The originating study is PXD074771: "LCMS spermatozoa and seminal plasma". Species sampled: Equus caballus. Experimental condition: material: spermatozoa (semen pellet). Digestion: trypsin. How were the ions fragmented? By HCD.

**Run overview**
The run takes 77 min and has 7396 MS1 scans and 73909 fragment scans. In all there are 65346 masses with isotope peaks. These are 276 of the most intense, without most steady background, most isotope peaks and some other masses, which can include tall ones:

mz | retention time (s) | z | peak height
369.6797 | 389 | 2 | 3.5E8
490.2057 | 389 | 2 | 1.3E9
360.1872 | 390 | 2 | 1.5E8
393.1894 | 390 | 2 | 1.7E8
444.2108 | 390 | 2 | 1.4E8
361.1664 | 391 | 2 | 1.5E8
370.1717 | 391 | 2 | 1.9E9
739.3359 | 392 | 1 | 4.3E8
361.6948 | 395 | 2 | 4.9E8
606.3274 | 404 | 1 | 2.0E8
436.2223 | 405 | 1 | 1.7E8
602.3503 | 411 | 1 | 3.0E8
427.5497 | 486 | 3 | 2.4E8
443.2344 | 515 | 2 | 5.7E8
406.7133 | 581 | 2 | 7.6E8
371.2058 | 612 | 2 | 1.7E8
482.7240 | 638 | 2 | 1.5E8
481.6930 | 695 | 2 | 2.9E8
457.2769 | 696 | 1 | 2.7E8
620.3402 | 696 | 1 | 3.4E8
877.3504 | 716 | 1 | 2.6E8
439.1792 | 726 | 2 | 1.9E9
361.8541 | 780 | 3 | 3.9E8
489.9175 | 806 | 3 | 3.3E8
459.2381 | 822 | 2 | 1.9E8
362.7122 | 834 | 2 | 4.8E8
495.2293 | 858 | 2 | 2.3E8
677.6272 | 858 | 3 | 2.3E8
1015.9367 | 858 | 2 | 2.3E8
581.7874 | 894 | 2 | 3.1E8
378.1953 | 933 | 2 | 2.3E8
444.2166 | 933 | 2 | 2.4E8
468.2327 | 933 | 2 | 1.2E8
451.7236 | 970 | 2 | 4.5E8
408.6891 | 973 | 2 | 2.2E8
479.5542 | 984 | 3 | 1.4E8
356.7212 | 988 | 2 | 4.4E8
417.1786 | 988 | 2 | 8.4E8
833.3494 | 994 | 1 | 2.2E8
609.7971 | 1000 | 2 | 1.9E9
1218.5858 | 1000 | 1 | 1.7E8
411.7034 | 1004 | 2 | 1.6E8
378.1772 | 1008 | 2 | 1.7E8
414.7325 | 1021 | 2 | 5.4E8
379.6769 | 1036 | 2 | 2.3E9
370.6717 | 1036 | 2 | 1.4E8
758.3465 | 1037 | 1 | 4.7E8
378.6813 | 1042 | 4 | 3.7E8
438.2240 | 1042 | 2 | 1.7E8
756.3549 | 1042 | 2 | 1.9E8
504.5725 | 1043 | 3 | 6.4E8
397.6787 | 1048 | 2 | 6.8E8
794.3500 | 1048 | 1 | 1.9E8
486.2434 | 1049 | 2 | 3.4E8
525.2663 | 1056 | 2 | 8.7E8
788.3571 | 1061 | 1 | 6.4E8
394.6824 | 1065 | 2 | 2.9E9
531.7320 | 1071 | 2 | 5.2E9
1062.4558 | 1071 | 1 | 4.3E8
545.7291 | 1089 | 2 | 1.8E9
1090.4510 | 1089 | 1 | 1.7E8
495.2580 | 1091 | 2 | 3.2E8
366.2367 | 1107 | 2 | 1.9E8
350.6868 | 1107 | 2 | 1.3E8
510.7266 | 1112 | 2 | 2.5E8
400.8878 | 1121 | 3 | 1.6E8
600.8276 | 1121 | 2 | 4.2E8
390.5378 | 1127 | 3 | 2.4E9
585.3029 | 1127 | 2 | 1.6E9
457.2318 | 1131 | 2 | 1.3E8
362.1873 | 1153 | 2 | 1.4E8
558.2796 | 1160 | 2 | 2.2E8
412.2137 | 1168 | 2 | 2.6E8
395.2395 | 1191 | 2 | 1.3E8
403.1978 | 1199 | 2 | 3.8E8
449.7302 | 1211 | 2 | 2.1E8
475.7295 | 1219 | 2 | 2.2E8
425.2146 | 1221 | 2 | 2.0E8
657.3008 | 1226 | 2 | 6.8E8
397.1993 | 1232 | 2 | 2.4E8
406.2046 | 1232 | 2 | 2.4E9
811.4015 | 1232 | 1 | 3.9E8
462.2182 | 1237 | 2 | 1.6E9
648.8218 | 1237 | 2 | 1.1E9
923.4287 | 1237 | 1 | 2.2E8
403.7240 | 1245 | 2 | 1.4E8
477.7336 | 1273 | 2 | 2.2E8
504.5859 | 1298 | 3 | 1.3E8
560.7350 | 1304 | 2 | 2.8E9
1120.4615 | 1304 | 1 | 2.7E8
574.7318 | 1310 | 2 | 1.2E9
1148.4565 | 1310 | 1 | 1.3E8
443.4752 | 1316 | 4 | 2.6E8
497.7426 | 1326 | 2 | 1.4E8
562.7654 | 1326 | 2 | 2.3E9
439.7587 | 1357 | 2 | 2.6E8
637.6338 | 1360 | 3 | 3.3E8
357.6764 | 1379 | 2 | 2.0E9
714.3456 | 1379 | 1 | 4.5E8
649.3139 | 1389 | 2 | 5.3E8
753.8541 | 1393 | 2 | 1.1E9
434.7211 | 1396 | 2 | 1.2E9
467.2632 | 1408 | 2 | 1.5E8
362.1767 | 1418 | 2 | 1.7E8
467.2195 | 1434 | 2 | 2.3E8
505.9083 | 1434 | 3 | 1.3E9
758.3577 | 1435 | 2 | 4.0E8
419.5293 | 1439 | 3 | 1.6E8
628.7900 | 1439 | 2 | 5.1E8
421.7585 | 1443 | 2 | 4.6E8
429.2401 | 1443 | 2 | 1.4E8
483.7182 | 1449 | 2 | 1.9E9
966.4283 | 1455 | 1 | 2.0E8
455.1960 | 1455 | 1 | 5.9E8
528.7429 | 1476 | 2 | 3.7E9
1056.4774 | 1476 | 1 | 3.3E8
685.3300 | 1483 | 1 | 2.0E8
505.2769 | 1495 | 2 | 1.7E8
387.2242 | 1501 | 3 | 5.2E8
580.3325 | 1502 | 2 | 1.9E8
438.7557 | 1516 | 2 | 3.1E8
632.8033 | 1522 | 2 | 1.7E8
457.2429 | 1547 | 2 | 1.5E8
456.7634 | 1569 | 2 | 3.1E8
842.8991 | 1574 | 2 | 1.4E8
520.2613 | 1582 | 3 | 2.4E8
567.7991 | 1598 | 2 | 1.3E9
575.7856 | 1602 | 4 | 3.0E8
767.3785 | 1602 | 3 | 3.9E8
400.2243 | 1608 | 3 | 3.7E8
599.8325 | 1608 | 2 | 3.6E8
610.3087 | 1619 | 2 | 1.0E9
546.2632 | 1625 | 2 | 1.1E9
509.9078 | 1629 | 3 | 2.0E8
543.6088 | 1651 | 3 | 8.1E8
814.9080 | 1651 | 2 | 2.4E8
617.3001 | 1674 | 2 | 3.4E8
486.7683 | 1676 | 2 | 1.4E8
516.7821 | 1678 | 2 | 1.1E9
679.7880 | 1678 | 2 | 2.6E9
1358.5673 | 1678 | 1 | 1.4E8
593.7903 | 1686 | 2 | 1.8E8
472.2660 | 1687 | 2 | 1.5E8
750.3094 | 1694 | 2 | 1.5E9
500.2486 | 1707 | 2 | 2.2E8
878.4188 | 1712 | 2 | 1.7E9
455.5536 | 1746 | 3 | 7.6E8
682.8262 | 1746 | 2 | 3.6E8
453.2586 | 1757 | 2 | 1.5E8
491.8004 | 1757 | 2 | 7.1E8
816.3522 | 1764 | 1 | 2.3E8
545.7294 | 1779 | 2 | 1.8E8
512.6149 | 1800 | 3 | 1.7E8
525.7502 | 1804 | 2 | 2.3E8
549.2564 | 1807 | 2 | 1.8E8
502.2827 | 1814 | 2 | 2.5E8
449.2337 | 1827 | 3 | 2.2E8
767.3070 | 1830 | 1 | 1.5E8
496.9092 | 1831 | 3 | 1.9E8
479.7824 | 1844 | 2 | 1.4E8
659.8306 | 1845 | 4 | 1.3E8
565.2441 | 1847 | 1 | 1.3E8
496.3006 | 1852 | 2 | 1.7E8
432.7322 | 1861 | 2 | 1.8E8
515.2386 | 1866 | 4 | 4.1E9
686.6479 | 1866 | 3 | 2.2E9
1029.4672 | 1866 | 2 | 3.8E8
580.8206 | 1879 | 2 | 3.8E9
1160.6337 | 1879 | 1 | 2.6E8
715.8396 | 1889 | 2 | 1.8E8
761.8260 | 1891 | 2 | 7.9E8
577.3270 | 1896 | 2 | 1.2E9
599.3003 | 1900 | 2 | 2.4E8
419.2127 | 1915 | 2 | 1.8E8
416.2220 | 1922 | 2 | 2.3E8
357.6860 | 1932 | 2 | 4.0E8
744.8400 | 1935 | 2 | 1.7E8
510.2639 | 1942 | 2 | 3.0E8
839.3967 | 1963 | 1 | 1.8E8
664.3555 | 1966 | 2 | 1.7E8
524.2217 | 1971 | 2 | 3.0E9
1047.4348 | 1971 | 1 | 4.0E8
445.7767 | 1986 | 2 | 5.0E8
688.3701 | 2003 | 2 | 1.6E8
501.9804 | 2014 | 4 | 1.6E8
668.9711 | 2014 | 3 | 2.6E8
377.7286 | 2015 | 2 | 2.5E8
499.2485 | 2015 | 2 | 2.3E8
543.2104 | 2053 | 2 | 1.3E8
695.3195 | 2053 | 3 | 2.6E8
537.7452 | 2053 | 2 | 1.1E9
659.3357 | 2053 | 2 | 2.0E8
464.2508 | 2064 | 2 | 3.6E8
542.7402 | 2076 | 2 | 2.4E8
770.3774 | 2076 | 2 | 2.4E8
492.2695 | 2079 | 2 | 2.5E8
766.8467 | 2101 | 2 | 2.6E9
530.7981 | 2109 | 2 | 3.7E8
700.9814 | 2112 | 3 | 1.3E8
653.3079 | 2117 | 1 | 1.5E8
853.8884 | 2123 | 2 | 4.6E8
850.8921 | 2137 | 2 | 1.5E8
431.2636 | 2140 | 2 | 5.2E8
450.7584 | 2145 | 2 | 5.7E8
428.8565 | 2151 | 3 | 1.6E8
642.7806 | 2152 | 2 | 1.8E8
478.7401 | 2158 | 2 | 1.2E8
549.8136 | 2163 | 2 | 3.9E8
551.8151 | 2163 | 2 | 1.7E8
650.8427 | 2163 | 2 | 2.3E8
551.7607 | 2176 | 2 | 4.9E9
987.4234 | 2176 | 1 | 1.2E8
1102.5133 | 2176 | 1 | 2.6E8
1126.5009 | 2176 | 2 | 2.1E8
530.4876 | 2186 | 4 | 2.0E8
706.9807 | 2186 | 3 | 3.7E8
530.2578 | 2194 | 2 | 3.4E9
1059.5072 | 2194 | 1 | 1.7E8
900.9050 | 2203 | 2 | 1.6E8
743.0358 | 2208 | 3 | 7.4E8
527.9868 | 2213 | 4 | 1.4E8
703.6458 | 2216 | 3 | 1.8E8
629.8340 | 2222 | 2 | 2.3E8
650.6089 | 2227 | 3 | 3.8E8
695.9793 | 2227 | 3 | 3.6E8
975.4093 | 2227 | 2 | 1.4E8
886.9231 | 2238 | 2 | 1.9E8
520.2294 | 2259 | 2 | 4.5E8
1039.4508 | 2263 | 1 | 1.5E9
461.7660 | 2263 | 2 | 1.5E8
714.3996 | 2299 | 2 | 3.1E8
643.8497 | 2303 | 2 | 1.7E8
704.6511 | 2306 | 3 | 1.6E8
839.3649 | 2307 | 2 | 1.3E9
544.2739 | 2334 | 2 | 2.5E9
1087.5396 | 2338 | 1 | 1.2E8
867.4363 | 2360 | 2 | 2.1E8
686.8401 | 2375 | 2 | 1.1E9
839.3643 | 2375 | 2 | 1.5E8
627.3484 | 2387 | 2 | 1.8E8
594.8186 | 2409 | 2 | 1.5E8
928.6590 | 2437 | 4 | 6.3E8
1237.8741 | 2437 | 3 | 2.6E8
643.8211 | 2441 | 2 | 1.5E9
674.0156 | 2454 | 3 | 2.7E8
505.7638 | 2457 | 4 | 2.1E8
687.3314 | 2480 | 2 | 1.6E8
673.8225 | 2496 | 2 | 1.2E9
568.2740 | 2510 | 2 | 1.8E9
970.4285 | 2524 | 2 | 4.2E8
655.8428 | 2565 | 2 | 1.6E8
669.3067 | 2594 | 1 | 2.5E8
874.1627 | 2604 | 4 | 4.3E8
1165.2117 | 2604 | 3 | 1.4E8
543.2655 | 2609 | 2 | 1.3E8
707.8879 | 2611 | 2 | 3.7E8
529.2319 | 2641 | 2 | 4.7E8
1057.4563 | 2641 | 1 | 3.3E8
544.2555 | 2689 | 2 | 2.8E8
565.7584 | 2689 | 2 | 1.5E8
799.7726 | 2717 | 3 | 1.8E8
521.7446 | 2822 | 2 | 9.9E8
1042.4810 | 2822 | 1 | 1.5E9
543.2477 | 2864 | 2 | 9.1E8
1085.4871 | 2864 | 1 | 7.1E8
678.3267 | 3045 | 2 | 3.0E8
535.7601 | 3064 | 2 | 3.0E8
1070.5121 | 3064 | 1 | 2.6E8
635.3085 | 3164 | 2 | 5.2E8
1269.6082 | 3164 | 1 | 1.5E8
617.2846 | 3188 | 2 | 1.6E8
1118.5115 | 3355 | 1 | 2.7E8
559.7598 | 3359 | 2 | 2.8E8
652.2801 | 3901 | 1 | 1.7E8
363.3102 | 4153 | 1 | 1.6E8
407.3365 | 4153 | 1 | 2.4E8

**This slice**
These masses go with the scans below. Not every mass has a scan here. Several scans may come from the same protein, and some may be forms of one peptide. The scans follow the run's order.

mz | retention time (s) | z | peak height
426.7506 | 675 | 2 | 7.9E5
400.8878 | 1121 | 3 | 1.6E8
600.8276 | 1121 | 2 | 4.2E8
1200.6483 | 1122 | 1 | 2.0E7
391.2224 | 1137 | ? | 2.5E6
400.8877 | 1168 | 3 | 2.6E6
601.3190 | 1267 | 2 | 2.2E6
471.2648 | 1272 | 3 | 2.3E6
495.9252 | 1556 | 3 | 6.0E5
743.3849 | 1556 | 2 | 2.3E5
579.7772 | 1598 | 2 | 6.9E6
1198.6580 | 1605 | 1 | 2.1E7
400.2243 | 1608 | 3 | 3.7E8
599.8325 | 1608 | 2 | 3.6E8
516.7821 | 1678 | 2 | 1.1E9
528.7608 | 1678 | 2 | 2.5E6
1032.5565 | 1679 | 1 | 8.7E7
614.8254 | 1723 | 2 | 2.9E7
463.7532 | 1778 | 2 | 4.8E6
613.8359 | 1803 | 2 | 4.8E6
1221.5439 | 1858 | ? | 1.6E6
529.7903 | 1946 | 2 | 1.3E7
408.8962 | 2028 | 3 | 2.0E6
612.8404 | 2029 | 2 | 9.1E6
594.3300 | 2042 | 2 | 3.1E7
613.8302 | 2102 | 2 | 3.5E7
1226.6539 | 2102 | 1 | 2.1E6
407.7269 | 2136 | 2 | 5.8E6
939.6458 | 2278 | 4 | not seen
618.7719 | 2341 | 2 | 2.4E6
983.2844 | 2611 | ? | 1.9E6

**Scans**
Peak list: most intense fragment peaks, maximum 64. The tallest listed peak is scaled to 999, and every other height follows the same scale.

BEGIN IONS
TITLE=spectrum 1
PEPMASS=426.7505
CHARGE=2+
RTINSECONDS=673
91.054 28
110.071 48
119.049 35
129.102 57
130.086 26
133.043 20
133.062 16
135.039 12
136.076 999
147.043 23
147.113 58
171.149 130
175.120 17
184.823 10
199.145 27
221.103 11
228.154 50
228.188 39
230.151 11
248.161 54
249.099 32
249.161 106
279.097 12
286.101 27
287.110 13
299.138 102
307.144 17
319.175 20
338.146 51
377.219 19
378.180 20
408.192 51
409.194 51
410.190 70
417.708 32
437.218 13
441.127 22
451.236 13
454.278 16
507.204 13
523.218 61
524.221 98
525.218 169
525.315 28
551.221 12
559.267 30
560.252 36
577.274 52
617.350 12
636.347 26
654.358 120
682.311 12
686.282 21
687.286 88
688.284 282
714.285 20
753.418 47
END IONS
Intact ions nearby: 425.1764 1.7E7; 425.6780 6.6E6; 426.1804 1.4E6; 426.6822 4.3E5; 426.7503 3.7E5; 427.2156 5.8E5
Putative IDs:
1) VVEAHIGK, probability 0.99
Source protein: Mucin 4, cell surface associated (A0A5F5PJL2)
Fragment assignments:
110.071	Imm-H
129.102	y1-H2O
130.086	y1-NH3
147.113	y1
171.149	a2
199.145	b2
377.219	y7++
454.278	y4
525.315	y5
636.347	y6-H2O
654.358	y6

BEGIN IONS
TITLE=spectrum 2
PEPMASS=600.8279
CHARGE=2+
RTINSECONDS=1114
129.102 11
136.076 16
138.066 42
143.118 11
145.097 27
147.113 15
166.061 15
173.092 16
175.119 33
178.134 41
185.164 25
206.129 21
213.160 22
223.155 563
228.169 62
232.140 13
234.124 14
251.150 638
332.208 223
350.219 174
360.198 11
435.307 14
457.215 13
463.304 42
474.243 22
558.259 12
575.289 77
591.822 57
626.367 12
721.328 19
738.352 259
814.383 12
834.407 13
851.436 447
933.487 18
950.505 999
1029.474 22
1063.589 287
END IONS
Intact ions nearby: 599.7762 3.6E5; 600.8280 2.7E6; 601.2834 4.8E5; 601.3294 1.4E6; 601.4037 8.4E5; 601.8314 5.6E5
Putative IDs:
1) HLVIYTNQGR, probability 0.99
Source protein: Jacalin-type lectin domain-containing protein (A0A3Q2GVZ5)
Fragment assignments:
136.076	Imm-Y
175.119	y1
185.164	LV-CO internal
213.160	LV internal
223.155	a2
232.140	y2
251.150	b2
332.208	b3-H2O
350.219	b3
360.198	y3
435.307	a4
457.215	y4-NH3
463.304	b4
474.243	y4
558.259	y5-NH3
575.289	y5
591.822	precursor-H2O++
626.367	b5
721.328	y6-NH3
738.352	y6
834.407	y7-NH3
851.436	y7
933.487	y8-NH3
950.505	y8
1063.589	y9

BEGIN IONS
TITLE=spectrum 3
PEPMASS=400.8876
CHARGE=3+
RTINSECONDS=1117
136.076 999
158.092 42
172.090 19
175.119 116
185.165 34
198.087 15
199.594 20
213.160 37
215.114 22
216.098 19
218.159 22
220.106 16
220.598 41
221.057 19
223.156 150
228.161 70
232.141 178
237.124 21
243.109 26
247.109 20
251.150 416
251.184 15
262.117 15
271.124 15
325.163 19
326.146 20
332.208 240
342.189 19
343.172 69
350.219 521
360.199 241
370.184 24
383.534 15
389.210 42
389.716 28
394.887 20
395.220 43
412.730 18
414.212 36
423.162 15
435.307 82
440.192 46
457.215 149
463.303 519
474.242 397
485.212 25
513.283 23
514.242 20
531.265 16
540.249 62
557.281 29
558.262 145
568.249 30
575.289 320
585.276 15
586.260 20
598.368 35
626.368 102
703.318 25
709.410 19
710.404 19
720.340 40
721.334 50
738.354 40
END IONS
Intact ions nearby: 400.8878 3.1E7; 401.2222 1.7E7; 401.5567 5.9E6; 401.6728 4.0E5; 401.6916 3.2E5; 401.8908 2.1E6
Same neutral mass as scan 2, at another charge and at about the same time. Shared peaks include that scan's b4, b5, y1, y2, y3, y4, y5 and y6.
Putative IDs:
1) HLVIYTNQGR, probability 0.99
Source protein: Jacalin-type lectin domain-containing protein (A0A3Q2GVZ5)
Fragment assignments:
136.076	Imm-Y
158.092	y1-NH3
172.090	y3-NH3++
175.119	y1
185.165	LV-CO internal
198.087	TN-H2O internal
213.160	LV internal
215.114	y2-NH3
216.098	TN internal
223.156	a2
232.141	y2
243.109	NQ internal
251.150	b2
332.208	b3-H2O
342.189	y3-H2O
343.172	y3-NH3
350.219	b3
360.199	y3
394.887	precursor-H2O+++
435.307	a4
457.215	y4-NH3
463.303	b4
474.242	y4
557.281	y5-H2O
558.262	y5-NH3
575.289	y5
598.368	a5
626.368	b5
709.410	b6-H2O
720.340	y6-H2O
721.334	y6-NH3
738.354	y6

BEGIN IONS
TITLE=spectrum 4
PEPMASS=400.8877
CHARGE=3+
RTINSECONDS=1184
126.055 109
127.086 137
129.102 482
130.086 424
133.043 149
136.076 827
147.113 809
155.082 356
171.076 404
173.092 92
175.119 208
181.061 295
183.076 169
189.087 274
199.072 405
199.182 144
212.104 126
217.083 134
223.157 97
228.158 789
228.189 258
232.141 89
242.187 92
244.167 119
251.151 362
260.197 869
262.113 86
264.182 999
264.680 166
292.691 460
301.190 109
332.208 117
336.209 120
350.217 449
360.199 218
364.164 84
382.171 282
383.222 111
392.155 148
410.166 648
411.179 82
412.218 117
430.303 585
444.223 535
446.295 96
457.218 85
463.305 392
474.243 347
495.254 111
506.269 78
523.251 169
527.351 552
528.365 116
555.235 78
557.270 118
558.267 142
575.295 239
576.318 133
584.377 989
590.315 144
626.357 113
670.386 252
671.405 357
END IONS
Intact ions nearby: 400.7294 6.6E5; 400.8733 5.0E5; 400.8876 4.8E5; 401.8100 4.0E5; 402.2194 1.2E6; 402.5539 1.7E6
Same neutral mass as scan 2, at another charge. The peaks in common include that scan's b3, b4, b5, y1, y2, y3, y4 and y5.
Putative IDs:
1) HLVIYTNQGR, probability 0.99
Source protein: Jacalin-type lectin domain-containing protein (A0A3Q2GVZ5)
Fragment assignments:
136.076	Imm-Y
175.119	y1
223.157	a2
232.141	y2
251.151	b2
332.208	b3-H2O
350.217	b3
360.199	y3
457.218	y4-NH3
463.305	b4
474.243	y4
558.267	y5-NH3
575.295	y5
626.357	b5

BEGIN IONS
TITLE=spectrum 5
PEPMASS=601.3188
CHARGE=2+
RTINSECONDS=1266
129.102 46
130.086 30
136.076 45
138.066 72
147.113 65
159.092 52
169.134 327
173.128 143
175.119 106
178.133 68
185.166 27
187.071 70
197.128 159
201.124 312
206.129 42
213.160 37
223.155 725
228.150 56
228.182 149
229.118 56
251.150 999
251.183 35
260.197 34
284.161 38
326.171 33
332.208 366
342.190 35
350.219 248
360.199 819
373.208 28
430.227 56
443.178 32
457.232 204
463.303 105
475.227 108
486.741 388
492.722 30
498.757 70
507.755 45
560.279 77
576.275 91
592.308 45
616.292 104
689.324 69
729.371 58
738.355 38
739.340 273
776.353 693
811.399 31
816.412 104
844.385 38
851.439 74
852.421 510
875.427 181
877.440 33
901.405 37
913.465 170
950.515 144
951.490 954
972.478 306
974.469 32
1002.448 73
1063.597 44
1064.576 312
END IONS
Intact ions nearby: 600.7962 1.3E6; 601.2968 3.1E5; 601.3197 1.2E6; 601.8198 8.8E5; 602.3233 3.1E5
Compared with scan 4, the neutral mass is about 0.98 Da heavier. Recurring here: scan 4's b2, b3, b4, y1 and y3. Moved by the same mass: that scan's y4 to 475.227, y5 to 576.275.
Putative IDs:
1) HLVIYTN(deam)QGR, probability 0.98
Source protein: Jacalin-type lectin domain-containing protein (A0A3Q2GVZ5)
Fragment assignments:
136.076	Imm-Y
175.119	y1
185.166	LV-CO internal
213.160	LV internal
223.155	a2
251.150	b2
332.208	b3-H2O
342.190	y3-H2O
350.219	b3
360.199	y3
463.303	b4
475.227	y4
576.275	y5
739.340	y6
852.421	y7
951.490	y8
1064.576	y9

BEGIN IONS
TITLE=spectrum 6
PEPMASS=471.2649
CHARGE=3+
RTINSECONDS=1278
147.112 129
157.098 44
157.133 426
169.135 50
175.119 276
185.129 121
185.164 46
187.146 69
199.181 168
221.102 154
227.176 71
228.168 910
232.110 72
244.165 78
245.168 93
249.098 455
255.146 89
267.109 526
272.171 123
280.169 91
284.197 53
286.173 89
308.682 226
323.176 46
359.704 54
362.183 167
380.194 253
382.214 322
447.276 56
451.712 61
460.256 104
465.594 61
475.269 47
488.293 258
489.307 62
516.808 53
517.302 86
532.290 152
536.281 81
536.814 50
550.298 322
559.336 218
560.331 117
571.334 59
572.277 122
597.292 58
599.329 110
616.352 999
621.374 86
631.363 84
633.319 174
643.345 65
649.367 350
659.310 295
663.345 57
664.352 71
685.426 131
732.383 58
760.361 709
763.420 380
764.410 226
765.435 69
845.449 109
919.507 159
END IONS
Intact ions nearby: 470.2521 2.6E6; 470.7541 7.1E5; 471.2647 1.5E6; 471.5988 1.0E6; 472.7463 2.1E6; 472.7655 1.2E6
Putative IDs:
1) EHIIGVFGAQK(cam)R, probability 0.70
2) another sequence or form, probability 0.30
Source protein: Jacalin-type lectin domain-containing protein (A0A3Q2GVZ5), if the peptide is right
Fragment assignments:
157.098	GV internal
175.119	y1
199.181	II-CO internal
227.176	II internal
249.098	b2-H2O
267.109	b2
280.169	y4++
284.197	IIG internal
308.682	y5++
362.183	b3-H2O
380.194	b3
382.214	y6++
460.256	y8++
465.594	precursor-NH3+++
475.269	b4-H2O
488.293	y3
516.808	y9++
532.290	b5-H2O
550.298	b5
559.336	y4
599.329	y5-NH3
616.352	y5
621.374	a6
631.363	b6-H2O
649.367	b6
763.420	y6
845.449	y7-NH3
919.507	y8

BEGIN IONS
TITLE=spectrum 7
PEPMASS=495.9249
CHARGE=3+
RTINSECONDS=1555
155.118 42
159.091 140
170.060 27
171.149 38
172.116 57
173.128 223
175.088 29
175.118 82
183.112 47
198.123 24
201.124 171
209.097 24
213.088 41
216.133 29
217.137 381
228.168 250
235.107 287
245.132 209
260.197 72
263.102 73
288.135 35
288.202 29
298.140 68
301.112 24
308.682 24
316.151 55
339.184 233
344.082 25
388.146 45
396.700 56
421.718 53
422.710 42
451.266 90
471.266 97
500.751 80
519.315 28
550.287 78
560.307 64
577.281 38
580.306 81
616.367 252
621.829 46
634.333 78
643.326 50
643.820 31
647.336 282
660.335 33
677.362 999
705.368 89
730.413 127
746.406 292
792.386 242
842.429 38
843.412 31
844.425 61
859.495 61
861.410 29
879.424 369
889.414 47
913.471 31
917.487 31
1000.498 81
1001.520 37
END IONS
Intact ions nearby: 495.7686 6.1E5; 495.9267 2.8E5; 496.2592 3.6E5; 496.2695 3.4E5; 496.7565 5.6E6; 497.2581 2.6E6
Putative IDs:
1) VTWVSAHAYPAQR, probability 0.99
Source protein: Mucin 4, cell surface associated (A0A5F5PJL2)
Fragment assignments:
159.091	Imm-W
173.128	a2
175.118	y1
183.112	b2-H2O
201.124	b2
421.718	y7++
471.266	y4
500.751	y9++
550.287	y10++
634.333	y5
643.326	y11++
705.368	y6
842.429	y7
913.471	y8
1000.498	y9
Likely also present: MLVSGAGDIK/2 at m/z 495.77, with b2 245.132, y2 260.197, y6 560.307, y7 647.336, y8 746.406, b9 844.425, y9 859.495

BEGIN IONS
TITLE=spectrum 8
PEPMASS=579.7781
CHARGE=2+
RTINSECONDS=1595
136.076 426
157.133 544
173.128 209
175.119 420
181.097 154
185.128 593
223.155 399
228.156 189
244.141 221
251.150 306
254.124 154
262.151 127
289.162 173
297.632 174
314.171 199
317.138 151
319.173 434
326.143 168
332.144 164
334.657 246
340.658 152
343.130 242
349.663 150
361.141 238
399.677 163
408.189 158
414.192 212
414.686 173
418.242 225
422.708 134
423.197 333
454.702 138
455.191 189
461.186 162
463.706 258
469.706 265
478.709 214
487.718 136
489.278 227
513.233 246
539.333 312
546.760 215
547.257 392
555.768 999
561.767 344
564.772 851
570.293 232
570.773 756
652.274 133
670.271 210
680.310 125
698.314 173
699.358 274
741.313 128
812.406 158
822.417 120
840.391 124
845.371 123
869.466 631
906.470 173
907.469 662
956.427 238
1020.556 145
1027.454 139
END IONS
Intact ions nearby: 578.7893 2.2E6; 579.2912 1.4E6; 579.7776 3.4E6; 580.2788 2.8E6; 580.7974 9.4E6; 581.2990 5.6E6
Putative IDs: no peptide assigned

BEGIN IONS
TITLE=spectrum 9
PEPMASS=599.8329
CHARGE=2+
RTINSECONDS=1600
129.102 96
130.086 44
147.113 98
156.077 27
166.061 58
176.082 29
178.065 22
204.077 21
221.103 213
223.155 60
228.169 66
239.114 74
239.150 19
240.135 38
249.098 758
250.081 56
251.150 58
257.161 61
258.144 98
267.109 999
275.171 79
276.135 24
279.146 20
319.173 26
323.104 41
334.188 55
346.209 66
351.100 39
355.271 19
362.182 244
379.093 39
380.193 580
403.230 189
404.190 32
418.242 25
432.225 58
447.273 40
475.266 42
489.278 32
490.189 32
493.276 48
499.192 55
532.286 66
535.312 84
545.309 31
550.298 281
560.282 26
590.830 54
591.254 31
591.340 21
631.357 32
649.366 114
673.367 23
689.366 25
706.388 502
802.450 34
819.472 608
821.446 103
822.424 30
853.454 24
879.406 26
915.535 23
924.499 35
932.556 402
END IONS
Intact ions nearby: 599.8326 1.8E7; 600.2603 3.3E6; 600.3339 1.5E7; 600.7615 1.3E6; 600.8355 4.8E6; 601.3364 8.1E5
Putative IDs:
1) EHIIGVFGAQK, probability 0.99
Source protein: Jacalin-type lectin domain-containing protein (A0A3Q2GVZ5)
Fragment assignments:
129.102	y1-H2O
130.086	y1-NH3
147.113	y1
223.155	HI-CO internal
239.114	a2
249.098	b2-H2O
251.150	HI internal
257.161	y2-H2O
258.144	y2-NH3
267.109	b2
275.171	y2
276.135	FGA internal
346.209	y3
362.182	b3-H2O
380.193	b3
403.230	y4
404.190	FGAQ internal
475.266	b4-H2O
493.276	b4
532.286	b5-H2O
535.312	y10++
550.298	b5
590.830	precursor-H2O++
631.357	b6-H2O
649.366	b6
689.366	y7-NH3
706.388	y7
802.450	y8-NH3
819.472	y8
853.454	b8
915.535	y9-NH3
924.499	b9
932.556	y9

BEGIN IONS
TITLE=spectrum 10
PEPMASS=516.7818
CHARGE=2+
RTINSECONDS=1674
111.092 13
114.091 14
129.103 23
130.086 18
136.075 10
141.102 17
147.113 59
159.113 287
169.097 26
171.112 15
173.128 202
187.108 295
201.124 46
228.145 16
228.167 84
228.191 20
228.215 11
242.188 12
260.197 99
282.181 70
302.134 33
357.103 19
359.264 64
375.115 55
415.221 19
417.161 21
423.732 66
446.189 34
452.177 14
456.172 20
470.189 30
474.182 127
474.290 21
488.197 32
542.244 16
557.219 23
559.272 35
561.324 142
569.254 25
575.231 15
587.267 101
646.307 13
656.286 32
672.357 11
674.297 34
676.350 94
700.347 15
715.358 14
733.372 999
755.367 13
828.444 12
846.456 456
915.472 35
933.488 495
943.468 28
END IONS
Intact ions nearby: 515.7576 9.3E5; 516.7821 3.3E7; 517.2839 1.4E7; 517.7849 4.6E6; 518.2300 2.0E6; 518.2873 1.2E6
Putative IDs:
1) VSIGDSDVIK, probability 0.99
Source protein: Jacalin-type lectin domain-containing protein (A0A3Q2GVZ5)
Fragment assignments:
129.103	y1-H2O
130.086	y1-NH3
147.113	y1
159.113	a2
169.097	b2-H2O
171.112	IG internal
173.128	SI-CO internal
187.108	b2
201.124	SI internal
242.188	y2-H2O
260.197	y2
282.181	b3-H2O
302.134	SDV internal
359.264	y3
375.115	GDSD internal
415.221	y8-NH3++
417.161	DSDV internal
423.732	y8++
474.290	y4
559.272	b6
561.324	y5
646.307	a7
656.286	b7-H2O
674.297	b7
676.350	y6
715.358	y7-H2O
733.372	y7
828.444	y8-H2O
846.456	y8
915.472	y9-H2O
933.488	y9

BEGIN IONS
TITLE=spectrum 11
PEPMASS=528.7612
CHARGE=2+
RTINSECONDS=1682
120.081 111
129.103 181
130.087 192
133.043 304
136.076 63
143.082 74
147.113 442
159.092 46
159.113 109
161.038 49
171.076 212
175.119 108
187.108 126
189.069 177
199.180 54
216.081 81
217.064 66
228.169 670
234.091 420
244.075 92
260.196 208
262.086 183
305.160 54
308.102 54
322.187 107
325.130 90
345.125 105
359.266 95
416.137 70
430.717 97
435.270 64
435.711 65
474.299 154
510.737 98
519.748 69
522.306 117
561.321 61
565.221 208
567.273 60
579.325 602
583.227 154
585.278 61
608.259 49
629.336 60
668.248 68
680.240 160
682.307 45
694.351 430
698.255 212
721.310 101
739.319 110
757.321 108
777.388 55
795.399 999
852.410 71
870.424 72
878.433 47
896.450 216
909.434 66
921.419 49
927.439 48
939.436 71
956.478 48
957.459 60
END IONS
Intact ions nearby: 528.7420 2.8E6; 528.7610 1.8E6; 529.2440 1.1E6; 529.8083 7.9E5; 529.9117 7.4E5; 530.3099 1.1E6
Relative to scan 10, the neutral mass is about 23.96 Da heavier. Recurring here: scan 10's b2, y1, y2, y3, y4 and y5. Shifted by that mass, divided by the ion's charge: scan 10's b6 to 583.227, b7 to 698.255, y7 to 757.321, y8 to 870.424, y8++ to 435.711.
Putative IDs:
1) VSIGDSDVIK and an aluminium ion in place of three protons (+23.958 Da), position not fixed by the fragments, probability 0.90
Source protein: Jacalin-type lectin domain-containing protein (A0A3Q2GVZ5)
Fragment assignments:
129.103	y1-H2O
130.087	y1-NH3
147.113	y1
159.113	a2
187.108	b2
260.196	y2
359.266	y3
435.711	y8++
474.299	y4
519.748	precursor-H2O++
561.321	y5
565.221	b6-H2O
583.227	b6
680.240	b7-H2O
682.307	y6-H2O
698.255	b7
739.319	y7-H2O
757.321	y7
852.410	y8-H2O
870.424	y8
939.436	y9-H2O
957.459	y9

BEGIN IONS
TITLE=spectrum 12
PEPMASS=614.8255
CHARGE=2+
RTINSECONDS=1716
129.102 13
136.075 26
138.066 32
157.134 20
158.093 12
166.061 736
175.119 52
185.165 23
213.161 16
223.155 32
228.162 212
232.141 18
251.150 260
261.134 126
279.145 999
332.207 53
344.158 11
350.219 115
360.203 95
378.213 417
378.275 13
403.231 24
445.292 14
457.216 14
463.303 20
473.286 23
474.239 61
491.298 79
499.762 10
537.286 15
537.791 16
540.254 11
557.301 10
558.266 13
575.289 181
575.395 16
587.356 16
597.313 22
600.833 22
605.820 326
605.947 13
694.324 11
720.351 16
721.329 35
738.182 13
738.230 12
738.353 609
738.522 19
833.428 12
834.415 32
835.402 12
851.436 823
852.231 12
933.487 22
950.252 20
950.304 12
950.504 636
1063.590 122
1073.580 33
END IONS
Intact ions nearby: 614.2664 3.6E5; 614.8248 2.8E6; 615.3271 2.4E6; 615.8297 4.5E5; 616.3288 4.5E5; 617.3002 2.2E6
Against scan 4, the neutral mass is about 28.00 Da heavier. Shared peaks include that scan's y1, y2, y3, y4 and y5. Shifted by that mass: scan 4's b2 to 279.145, b3 to 378.213, b4 to 491.298.
Putative IDs:
1) (fo)-HLVIYTNQGR, probability 0.90
Source protein: Jacalin-type lectin domain-containing protein (A0A3Q2GVZ5)
Fragment assignments:
136.075	Imm-Y
138.066	a1
158.093	y1-NH3
166.061	b1
175.119	y1
185.165	LV-CO internal
213.161	LV internal
232.141	y2
251.150	a2
261.134	b2-H2O
279.145	b2
344.158	TNQ internal
350.219	a3
360.203	y3
378.213	b3
457.216	y4-NH3
463.303	a4
473.286	b4-H2O
474.239	y4
491.298	b4
558.266	y5-NH3
575.289	y5
605.820	precursor-H2O++
721.329	y6-NH3
738.353	y6
833.428	y7-H2O
834.415	y7-NH3
851.436	y7
933.487	y8-NH3
950.504	y8
1063.590	y9

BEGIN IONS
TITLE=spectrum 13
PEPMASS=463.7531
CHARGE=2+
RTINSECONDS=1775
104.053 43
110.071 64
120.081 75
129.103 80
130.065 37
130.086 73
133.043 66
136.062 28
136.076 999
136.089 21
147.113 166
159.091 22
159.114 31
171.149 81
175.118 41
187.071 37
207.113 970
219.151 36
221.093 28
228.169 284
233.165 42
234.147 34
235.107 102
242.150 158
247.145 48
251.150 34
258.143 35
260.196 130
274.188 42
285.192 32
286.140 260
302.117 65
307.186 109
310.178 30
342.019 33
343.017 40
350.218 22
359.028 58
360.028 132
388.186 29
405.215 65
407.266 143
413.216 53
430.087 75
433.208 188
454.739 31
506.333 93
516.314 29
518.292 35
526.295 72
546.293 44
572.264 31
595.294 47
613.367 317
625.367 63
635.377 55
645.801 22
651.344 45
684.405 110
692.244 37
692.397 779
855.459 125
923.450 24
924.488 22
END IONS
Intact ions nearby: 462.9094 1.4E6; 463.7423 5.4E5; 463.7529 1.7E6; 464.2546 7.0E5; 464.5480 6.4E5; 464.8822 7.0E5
Putative IDs: unidentified

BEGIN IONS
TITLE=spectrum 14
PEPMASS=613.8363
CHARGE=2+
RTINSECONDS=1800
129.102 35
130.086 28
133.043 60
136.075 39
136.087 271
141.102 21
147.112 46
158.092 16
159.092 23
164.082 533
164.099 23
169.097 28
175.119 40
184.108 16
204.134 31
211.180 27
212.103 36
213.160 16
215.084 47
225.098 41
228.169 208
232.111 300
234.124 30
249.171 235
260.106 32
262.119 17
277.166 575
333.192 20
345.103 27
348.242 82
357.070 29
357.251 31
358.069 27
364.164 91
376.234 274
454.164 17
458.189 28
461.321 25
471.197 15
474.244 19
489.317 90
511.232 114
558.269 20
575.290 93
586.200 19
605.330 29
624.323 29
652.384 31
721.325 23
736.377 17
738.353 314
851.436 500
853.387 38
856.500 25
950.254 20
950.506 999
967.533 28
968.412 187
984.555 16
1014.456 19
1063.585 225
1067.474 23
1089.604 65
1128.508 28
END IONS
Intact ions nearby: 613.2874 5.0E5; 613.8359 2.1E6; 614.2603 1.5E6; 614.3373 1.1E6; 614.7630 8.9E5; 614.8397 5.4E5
Compared with scan 4, the neutral mass is about 26.02 Da heavier. Recurring here: that scan's y1, y4 and y5. Shifted by that mass: that scan's b2 to 277.166, b3 to 376.234, b4 to 489.317, b5 to 652.384.
Putative IDs:
1) (+26)-HLVIYTNQGR, probability 0.90
Source protein: Jacalin-type lectin domain-containing protein (A0A3Q2GVZ5)
Fragment assignments:
136.075	Imm-Y
136.087	a1
158.092	y1-NH3
164.082	b1
175.119	y1
213.160	LV internal
249.171	a2
277.166	b2
348.242	a3
376.234	b3
461.321	a4
474.244	y4
489.317	b4
575.290	y5
652.384	b5
721.325	y6-NH3
738.353	y6
851.436	y7
950.506	y8
1063.585	y9

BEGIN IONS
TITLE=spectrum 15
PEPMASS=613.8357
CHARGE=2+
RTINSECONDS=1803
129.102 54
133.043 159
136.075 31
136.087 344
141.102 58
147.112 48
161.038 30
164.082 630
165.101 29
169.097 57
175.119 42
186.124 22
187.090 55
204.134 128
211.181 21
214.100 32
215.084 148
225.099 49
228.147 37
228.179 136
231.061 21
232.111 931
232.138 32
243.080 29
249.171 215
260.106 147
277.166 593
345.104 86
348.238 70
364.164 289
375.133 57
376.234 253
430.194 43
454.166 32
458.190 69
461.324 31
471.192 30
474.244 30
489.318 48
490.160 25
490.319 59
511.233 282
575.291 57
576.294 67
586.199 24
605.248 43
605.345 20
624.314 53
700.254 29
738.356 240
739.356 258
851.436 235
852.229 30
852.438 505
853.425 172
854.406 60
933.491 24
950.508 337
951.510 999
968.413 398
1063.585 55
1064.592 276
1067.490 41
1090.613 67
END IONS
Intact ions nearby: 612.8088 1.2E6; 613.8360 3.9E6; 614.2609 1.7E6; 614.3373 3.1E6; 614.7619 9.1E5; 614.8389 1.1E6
The same precursor as scan 14 and at about the same time. The peaks in common include scan 14's b4, y1, y4, y5, y6, y7, y8 and y9.
Putative IDs:
1) (+26)-HLVIYTNQGR, probability 0.85
2) another sequence or form, probability 0.15
Source protein: Jacalin-type lectin domain-containing protein (A0A3Q2GVZ5)
Fragment assignments:
136.075	Imm-Y
136.087	a1
164.082	b1
175.119	y1
232.138	y2
249.171	a2
277.166	b2
348.238	a3
376.234	b3
461.324	a4
474.244	y4
489.318	b4
575.291	y5
738.356	y6
851.436	y7
933.491	y8-NH3
950.508	y8
1063.585	y9

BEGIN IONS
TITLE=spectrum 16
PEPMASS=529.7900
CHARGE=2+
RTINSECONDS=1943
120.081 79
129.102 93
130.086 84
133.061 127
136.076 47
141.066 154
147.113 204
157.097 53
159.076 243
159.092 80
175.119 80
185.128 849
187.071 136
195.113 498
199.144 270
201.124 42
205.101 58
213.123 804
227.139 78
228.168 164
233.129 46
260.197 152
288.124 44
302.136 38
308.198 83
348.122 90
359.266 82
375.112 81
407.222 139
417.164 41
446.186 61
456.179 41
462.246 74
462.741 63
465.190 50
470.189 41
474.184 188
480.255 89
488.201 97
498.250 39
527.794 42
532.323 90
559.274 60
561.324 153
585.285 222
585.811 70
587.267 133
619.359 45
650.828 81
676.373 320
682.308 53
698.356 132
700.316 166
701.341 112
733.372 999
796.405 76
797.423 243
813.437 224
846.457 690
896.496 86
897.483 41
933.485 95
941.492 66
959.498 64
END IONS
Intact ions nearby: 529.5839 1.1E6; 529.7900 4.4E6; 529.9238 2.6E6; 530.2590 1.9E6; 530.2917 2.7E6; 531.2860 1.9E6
Against scan 10, this peptide measures about 26.02 Da heavier. Shared peaks include scan 10's y1, y2, y3, y5, y7, y8 and y9. Moved by the same mass: that scan's b2 to 213.123, b6 to 585.285, b7 to 700.316.
Putative IDs:
1) (+26)-VSIGDSDVIK, probability 0.65
2) another sequence or form, probability 0.35
Source protein: Jacalin-type lectin domain-containing protein (A0A3Q2GVZ5), if the peptide is right
Fragment assignments:
129.102	y1-H2O
130.086	y1-NH3
147.113	y1
185.128	a2
195.113	b2-H2O
201.124	SI internal
213.123	b2
260.197	y2
302.136	SDV internal
308.198	b3-H2O
359.266	y3
375.112	GDSD internal
417.164	DSDV internal
561.324	y5
585.285	b6
682.308	b7-H2O
700.316	b7
733.372	y7
846.457	y8
933.485	y9

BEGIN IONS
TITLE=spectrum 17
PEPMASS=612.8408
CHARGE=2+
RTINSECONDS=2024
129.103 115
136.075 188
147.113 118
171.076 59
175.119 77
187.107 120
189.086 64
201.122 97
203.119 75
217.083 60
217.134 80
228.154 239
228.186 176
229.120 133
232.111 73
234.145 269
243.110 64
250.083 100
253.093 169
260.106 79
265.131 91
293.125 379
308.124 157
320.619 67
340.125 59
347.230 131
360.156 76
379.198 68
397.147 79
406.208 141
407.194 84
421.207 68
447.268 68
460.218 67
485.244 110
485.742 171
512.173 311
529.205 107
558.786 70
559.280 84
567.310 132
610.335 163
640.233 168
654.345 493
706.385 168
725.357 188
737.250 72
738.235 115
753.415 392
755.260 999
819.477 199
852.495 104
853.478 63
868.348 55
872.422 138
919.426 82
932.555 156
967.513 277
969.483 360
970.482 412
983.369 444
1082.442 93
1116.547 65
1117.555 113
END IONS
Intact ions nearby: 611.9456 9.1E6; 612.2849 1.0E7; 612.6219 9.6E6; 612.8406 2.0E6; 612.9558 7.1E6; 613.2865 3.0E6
Putative IDs: no confident match

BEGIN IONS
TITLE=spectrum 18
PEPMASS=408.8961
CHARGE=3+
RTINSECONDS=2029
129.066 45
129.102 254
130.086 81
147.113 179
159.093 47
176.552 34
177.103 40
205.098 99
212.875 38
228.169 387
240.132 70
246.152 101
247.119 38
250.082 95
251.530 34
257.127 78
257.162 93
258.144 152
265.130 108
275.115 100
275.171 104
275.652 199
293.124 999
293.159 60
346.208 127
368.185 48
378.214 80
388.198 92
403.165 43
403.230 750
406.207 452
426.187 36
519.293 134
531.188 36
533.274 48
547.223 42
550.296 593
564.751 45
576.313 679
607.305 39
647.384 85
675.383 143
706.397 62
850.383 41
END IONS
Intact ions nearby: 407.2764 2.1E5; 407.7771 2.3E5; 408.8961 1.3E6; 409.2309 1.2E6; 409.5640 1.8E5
Compared with scan 9, this peptide measures about 26.02 Da heavier. Recurring here: scan 9's y1, y2, y3 and y4. Moved by the same mass: scan 9's b2 to 293.124, b3 to 406.207, b4 to 519.293, b5 to 576.313, b6 to 675.383.
Putative IDs:
1) (+26)-EHIIGVFGAQK, probability 0.85
2) another sequence or form, probability 0.15
Source protein: Jacalin-type lectin domain-containing protein (A0A3Q2GVZ5)
Fragment assignments:
129.066	GA internal
129.102	y1-H2O
130.086	y1-NH3
147.113	y1
177.103	FG-CO internal
205.098	FG internal
257.162	y2-H2O
258.144	y2-NH3
265.130	a2
275.115	b2-H2O
275.171	y2
275.652	y5++
293.124	b2
346.208	y3
378.214	a3
388.198	b3-H2O
403.230	y4
406.207	b3
519.293	b4
533.274	y5-NH3
550.296	y5
576.313	b5
647.384	a6
675.383	b6

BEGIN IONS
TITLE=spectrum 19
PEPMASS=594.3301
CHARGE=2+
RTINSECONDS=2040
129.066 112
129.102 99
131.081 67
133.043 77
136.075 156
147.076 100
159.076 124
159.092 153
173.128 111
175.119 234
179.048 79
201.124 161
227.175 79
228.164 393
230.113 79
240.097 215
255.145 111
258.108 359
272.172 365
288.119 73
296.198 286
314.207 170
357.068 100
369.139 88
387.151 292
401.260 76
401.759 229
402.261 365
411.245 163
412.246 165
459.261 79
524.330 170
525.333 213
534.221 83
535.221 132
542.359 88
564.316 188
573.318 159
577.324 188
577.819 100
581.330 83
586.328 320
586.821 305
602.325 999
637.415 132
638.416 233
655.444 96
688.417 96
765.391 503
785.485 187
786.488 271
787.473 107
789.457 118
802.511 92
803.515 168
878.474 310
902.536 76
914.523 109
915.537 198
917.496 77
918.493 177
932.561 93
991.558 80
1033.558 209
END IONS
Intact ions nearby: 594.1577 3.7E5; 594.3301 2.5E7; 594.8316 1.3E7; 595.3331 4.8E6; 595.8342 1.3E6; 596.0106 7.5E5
Putative IDs:
1) (fo)-TQEFLLRPR, probability 0.90
Source protein: Jacalin-type lectin domain-containing protein (A0A3Q2GVZ5)
Fragment assignments:
175.119	y1
230.113	a2
240.097	b2-H2O
255.145	y2-NH3
258.108	b2
272.172	y2
369.139	b3-H2O
387.151	b3
401.260	y6++
411.245	y3-NH3
524.330	y4-NH3
534.221	b4
637.415	y5-NH3

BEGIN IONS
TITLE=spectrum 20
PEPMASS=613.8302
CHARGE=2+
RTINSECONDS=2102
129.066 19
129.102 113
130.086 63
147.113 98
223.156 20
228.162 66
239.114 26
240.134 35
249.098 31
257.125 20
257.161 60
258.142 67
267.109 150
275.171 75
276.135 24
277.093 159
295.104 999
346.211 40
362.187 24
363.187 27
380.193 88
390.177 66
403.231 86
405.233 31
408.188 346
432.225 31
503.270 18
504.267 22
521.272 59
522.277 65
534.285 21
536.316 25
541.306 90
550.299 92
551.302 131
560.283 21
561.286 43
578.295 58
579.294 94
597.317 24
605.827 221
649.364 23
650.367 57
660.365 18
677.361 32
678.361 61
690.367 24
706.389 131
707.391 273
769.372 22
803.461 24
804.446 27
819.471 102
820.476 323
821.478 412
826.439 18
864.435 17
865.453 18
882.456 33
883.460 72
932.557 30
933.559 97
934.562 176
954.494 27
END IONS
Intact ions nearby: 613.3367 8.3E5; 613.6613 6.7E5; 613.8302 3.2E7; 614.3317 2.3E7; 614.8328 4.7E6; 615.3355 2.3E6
Relative to scan 9, this peptide measures about 27.99 Da heavier. Recurring here: scan 9's y1, y2, y3, y4, y7, y8 and y9. Shifted by that mass: scan 9's b2 to 295.104, b3 to 408.188, b4 to 521.272, b5 to 578.295, b6 to 677.361.
Putative IDs:
1) (fo)-EHIIGVFGAQK, probability 0.85
2) another sequence or form, probability 0.15
Source protein: Jacalin-type lectin domain-containing protein (A0A3Q2GVZ5)
Fragment assignments:
129.066	GA internal
129.102	y1-H2O
130.086	y1-NH3
147.113	y1
257.125	GAQ internal
257.161	y2-H2O
258.142	y2-NH3
267.109	a2
275.171	y2
276.135	FGA internal
277.093	b2-H2O
295.104	b2
346.211	y3
380.193	a3
390.177	b3-H2O
403.231	y4
408.188	b3
432.225	b8-H2O++
521.272	b4
550.299	y5
560.283	b5-H2O
578.295	b5
649.364	y6
677.361	b6
706.389	y7
819.471	y8
932.557	y9

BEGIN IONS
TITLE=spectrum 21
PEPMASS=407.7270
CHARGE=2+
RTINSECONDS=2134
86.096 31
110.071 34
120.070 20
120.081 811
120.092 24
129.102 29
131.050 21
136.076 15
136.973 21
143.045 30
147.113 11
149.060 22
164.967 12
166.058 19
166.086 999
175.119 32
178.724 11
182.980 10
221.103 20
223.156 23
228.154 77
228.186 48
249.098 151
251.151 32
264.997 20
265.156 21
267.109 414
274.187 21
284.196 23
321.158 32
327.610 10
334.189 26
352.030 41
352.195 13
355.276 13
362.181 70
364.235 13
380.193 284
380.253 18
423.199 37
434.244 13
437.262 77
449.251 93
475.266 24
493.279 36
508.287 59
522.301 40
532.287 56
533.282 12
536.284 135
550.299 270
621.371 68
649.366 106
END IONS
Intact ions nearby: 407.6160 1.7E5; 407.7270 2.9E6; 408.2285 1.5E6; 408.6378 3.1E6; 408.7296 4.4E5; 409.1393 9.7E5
Relative to scan 9, the neutral mass is about 384.21 Da lighter. Recurring here: scan 9's b2, b3, b4, b5 and b6.
Putative IDs:
1) EHIIGVF, probability 0.95
Source protein: Jacalin-type lectin domain-containing protein (A0A3Q2GVZ5)
Fragment assignments:
86.096	Imm-L/I
110.071	Imm-H
120.081	Imm-F
166.086	y1
223.156	HI-CO internal
249.098	b2-H2O
251.151	HI internal
265.156	y2
267.109	b2
284.196	IIG internal
352.195	a3
362.181	b3-H2O
364.235	HII internal
380.193	b3
475.266	b4-H2O
493.279	b4
522.301	a5
532.287	b5-H2O
550.299	b5
621.371	a6
649.366	b6

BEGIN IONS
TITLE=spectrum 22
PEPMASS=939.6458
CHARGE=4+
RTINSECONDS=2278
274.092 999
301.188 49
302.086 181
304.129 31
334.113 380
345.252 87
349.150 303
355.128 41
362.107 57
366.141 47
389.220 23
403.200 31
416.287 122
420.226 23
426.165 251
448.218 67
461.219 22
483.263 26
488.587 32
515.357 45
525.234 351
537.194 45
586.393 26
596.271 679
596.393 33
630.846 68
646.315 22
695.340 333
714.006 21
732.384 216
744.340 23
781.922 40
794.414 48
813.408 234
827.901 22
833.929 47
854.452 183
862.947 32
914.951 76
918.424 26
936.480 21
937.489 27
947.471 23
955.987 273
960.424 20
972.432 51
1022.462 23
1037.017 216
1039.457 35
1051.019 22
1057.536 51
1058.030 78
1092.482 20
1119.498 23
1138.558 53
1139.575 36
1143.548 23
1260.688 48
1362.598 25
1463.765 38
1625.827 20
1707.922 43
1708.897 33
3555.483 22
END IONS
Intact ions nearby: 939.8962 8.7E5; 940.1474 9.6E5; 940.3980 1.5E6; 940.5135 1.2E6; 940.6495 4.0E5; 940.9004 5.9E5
Putative IDs: no reliable match

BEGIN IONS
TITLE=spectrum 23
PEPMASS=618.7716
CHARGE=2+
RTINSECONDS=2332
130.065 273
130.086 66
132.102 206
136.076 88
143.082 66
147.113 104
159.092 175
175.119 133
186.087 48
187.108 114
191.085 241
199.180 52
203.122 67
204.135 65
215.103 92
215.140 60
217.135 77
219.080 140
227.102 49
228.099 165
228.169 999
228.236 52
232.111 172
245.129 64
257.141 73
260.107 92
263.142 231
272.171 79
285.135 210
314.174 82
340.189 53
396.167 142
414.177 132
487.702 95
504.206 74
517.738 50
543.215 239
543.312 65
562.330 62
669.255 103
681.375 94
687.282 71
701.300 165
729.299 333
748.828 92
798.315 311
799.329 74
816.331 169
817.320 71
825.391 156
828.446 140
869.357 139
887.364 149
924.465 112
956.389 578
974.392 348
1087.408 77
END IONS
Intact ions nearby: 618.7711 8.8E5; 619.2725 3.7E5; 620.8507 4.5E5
Putative IDs:
1) HFEEWSASML, probability 0.99
Source protein: Cytochrome c oxidase subunit 2 (MT-CO2, P48660)
Fragment assignments:
132.102	y1
159.092	Imm-W
191.085	SM-CO internal
219.080	SM internal
245.129	y2-H2O
257.141	a2
263.142	y2
285.135	b2
396.167	b3-H2O
414.177	b3
487.702	b8++
543.215	b4
701.300	a5
729.299	b5
798.315	b6-H2O
816.331	b6
869.357	b7-H2O
887.364	b7
956.389	b8-H2O
974.392	b8

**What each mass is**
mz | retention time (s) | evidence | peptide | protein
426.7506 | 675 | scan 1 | VVEAHIGK | Mucin 4, cell surface associated (A0A5F5PJL2)
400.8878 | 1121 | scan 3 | HLVIYTNQGR | Jacalin-type lectin domain-containing protein (A0A3Q2GVZ5)
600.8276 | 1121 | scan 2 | HLVIYTNQGR | Jacalin-type lectin domain-containing protein (A0A3Q2GVZ5)
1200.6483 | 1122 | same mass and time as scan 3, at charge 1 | HLVIYTNQGR | Jacalin-type lectin domain-containing protein (A0A3Q2GVZ5)
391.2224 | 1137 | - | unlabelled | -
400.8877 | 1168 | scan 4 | HLVIYTNQGR | Jacalin-type lectin domain-containing protein (A0A3Q2GVZ5)
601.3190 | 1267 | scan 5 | HLVIYTN(deam)QGR | Jacalin-type lectin domain-containing protein (A0A3Q2GVZ5)
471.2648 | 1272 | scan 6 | EHIIGVFGAQK(cam)R (uncertain) | Jacalin-type lectin domain-containing protein (A0A3Q2GVZ5), if the peptide is right
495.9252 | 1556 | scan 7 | VTWVSAHAYPAQR | Mucin 4, cell surface associated (A0A5F5PJL2)
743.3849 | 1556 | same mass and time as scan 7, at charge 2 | VTWVSAHAYPAQR | Mucin 4, cell surface associated (A0A5F5PJL2)
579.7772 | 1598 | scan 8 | unlabelled | -
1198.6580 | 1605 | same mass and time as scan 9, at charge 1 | EHIIGVFGAQK | Jacalin-type lectin domain-containing protein (A0A3Q2GVZ5)
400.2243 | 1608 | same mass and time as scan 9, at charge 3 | EHIIGVFGAQK | Jacalin-type lectin domain-containing protein (A0A3Q2GVZ5)
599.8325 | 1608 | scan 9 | EHIIGVFGAQK | Jacalin-type lectin domain-containing protein (A0A3Q2GVZ5)
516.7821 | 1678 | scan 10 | VSIGDSDVIK | Jacalin-type lectin domain-containing protein (A0A3Q2GVZ5)
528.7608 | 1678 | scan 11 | VSIGDSDVIK, carrying an aluminium ion in place of three protons (+23.958 Da) at an undetermined site | Jacalin-type lectin domain-containing protein (A0A3Q2GVZ5)
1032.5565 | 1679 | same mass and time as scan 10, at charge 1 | VSIGDSDVIK | Jacalin-type lectin domain-containing protein (A0A3Q2GVZ5)
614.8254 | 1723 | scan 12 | (fo)-HLVIYTNQGR | Jacalin-type lectin domain-containing protein (A0A3Q2GVZ5)
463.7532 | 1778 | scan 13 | unlabelled | -
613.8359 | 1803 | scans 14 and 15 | (+26)-HLVIYTNQGR | Jacalin-type lectin domain-containing protein (A0A3Q2GVZ5)
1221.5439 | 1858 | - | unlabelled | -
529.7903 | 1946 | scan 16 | (+26)-VSIGDSDVIK (uncertain) | Jacalin-type lectin domain-containing protein (A0A3Q2GVZ5), if the peptide is right
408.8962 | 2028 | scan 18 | (+26)-EHIIGVFGAQK | Jacalin-type lectin domain-containing protein (A0A3Q2GVZ5)
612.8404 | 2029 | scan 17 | unlabelled | -
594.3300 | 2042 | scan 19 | (fo)-TQEFLLRPR | Jacalin-type lectin domain-containing protein (A0A3Q2GVZ5)
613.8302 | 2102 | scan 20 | (fo)-EHIIGVFGAQK | Jacalin-type lectin domain-containing protein (A0A3Q2GVZ5)
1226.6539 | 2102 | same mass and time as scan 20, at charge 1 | (fo)-EHIIGVFGAQK | Jacalin-type lectin domain-containing protein (A0A3Q2GVZ5)
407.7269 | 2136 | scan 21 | EHIIGVF | Jacalin-type lectin domain-containing protein (A0A3Q2GVZ5)
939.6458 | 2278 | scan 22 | unlabelled | -
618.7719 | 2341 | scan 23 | HFEEWSASML | MT-CO2
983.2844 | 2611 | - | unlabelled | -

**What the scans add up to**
- Scans 1 and 7: 2 peptides of Mucin 4, cell surface associated (A0A5F5PJL2). These scans cover residues 214-226 and 723-730 of its 1175 residues.
- Scans 2, 3, 4, 5, 9, 10, 11, 12, 14, 15, 18, 19, 20 and 21: 5 peptides of Jacalin-type lectin domain-containing protein (A0A3Q2GVZ5). These scans cover residues 43-52, 73-92 and 97-106 of its 189 residues. Scans 6 and 16 may belong here too.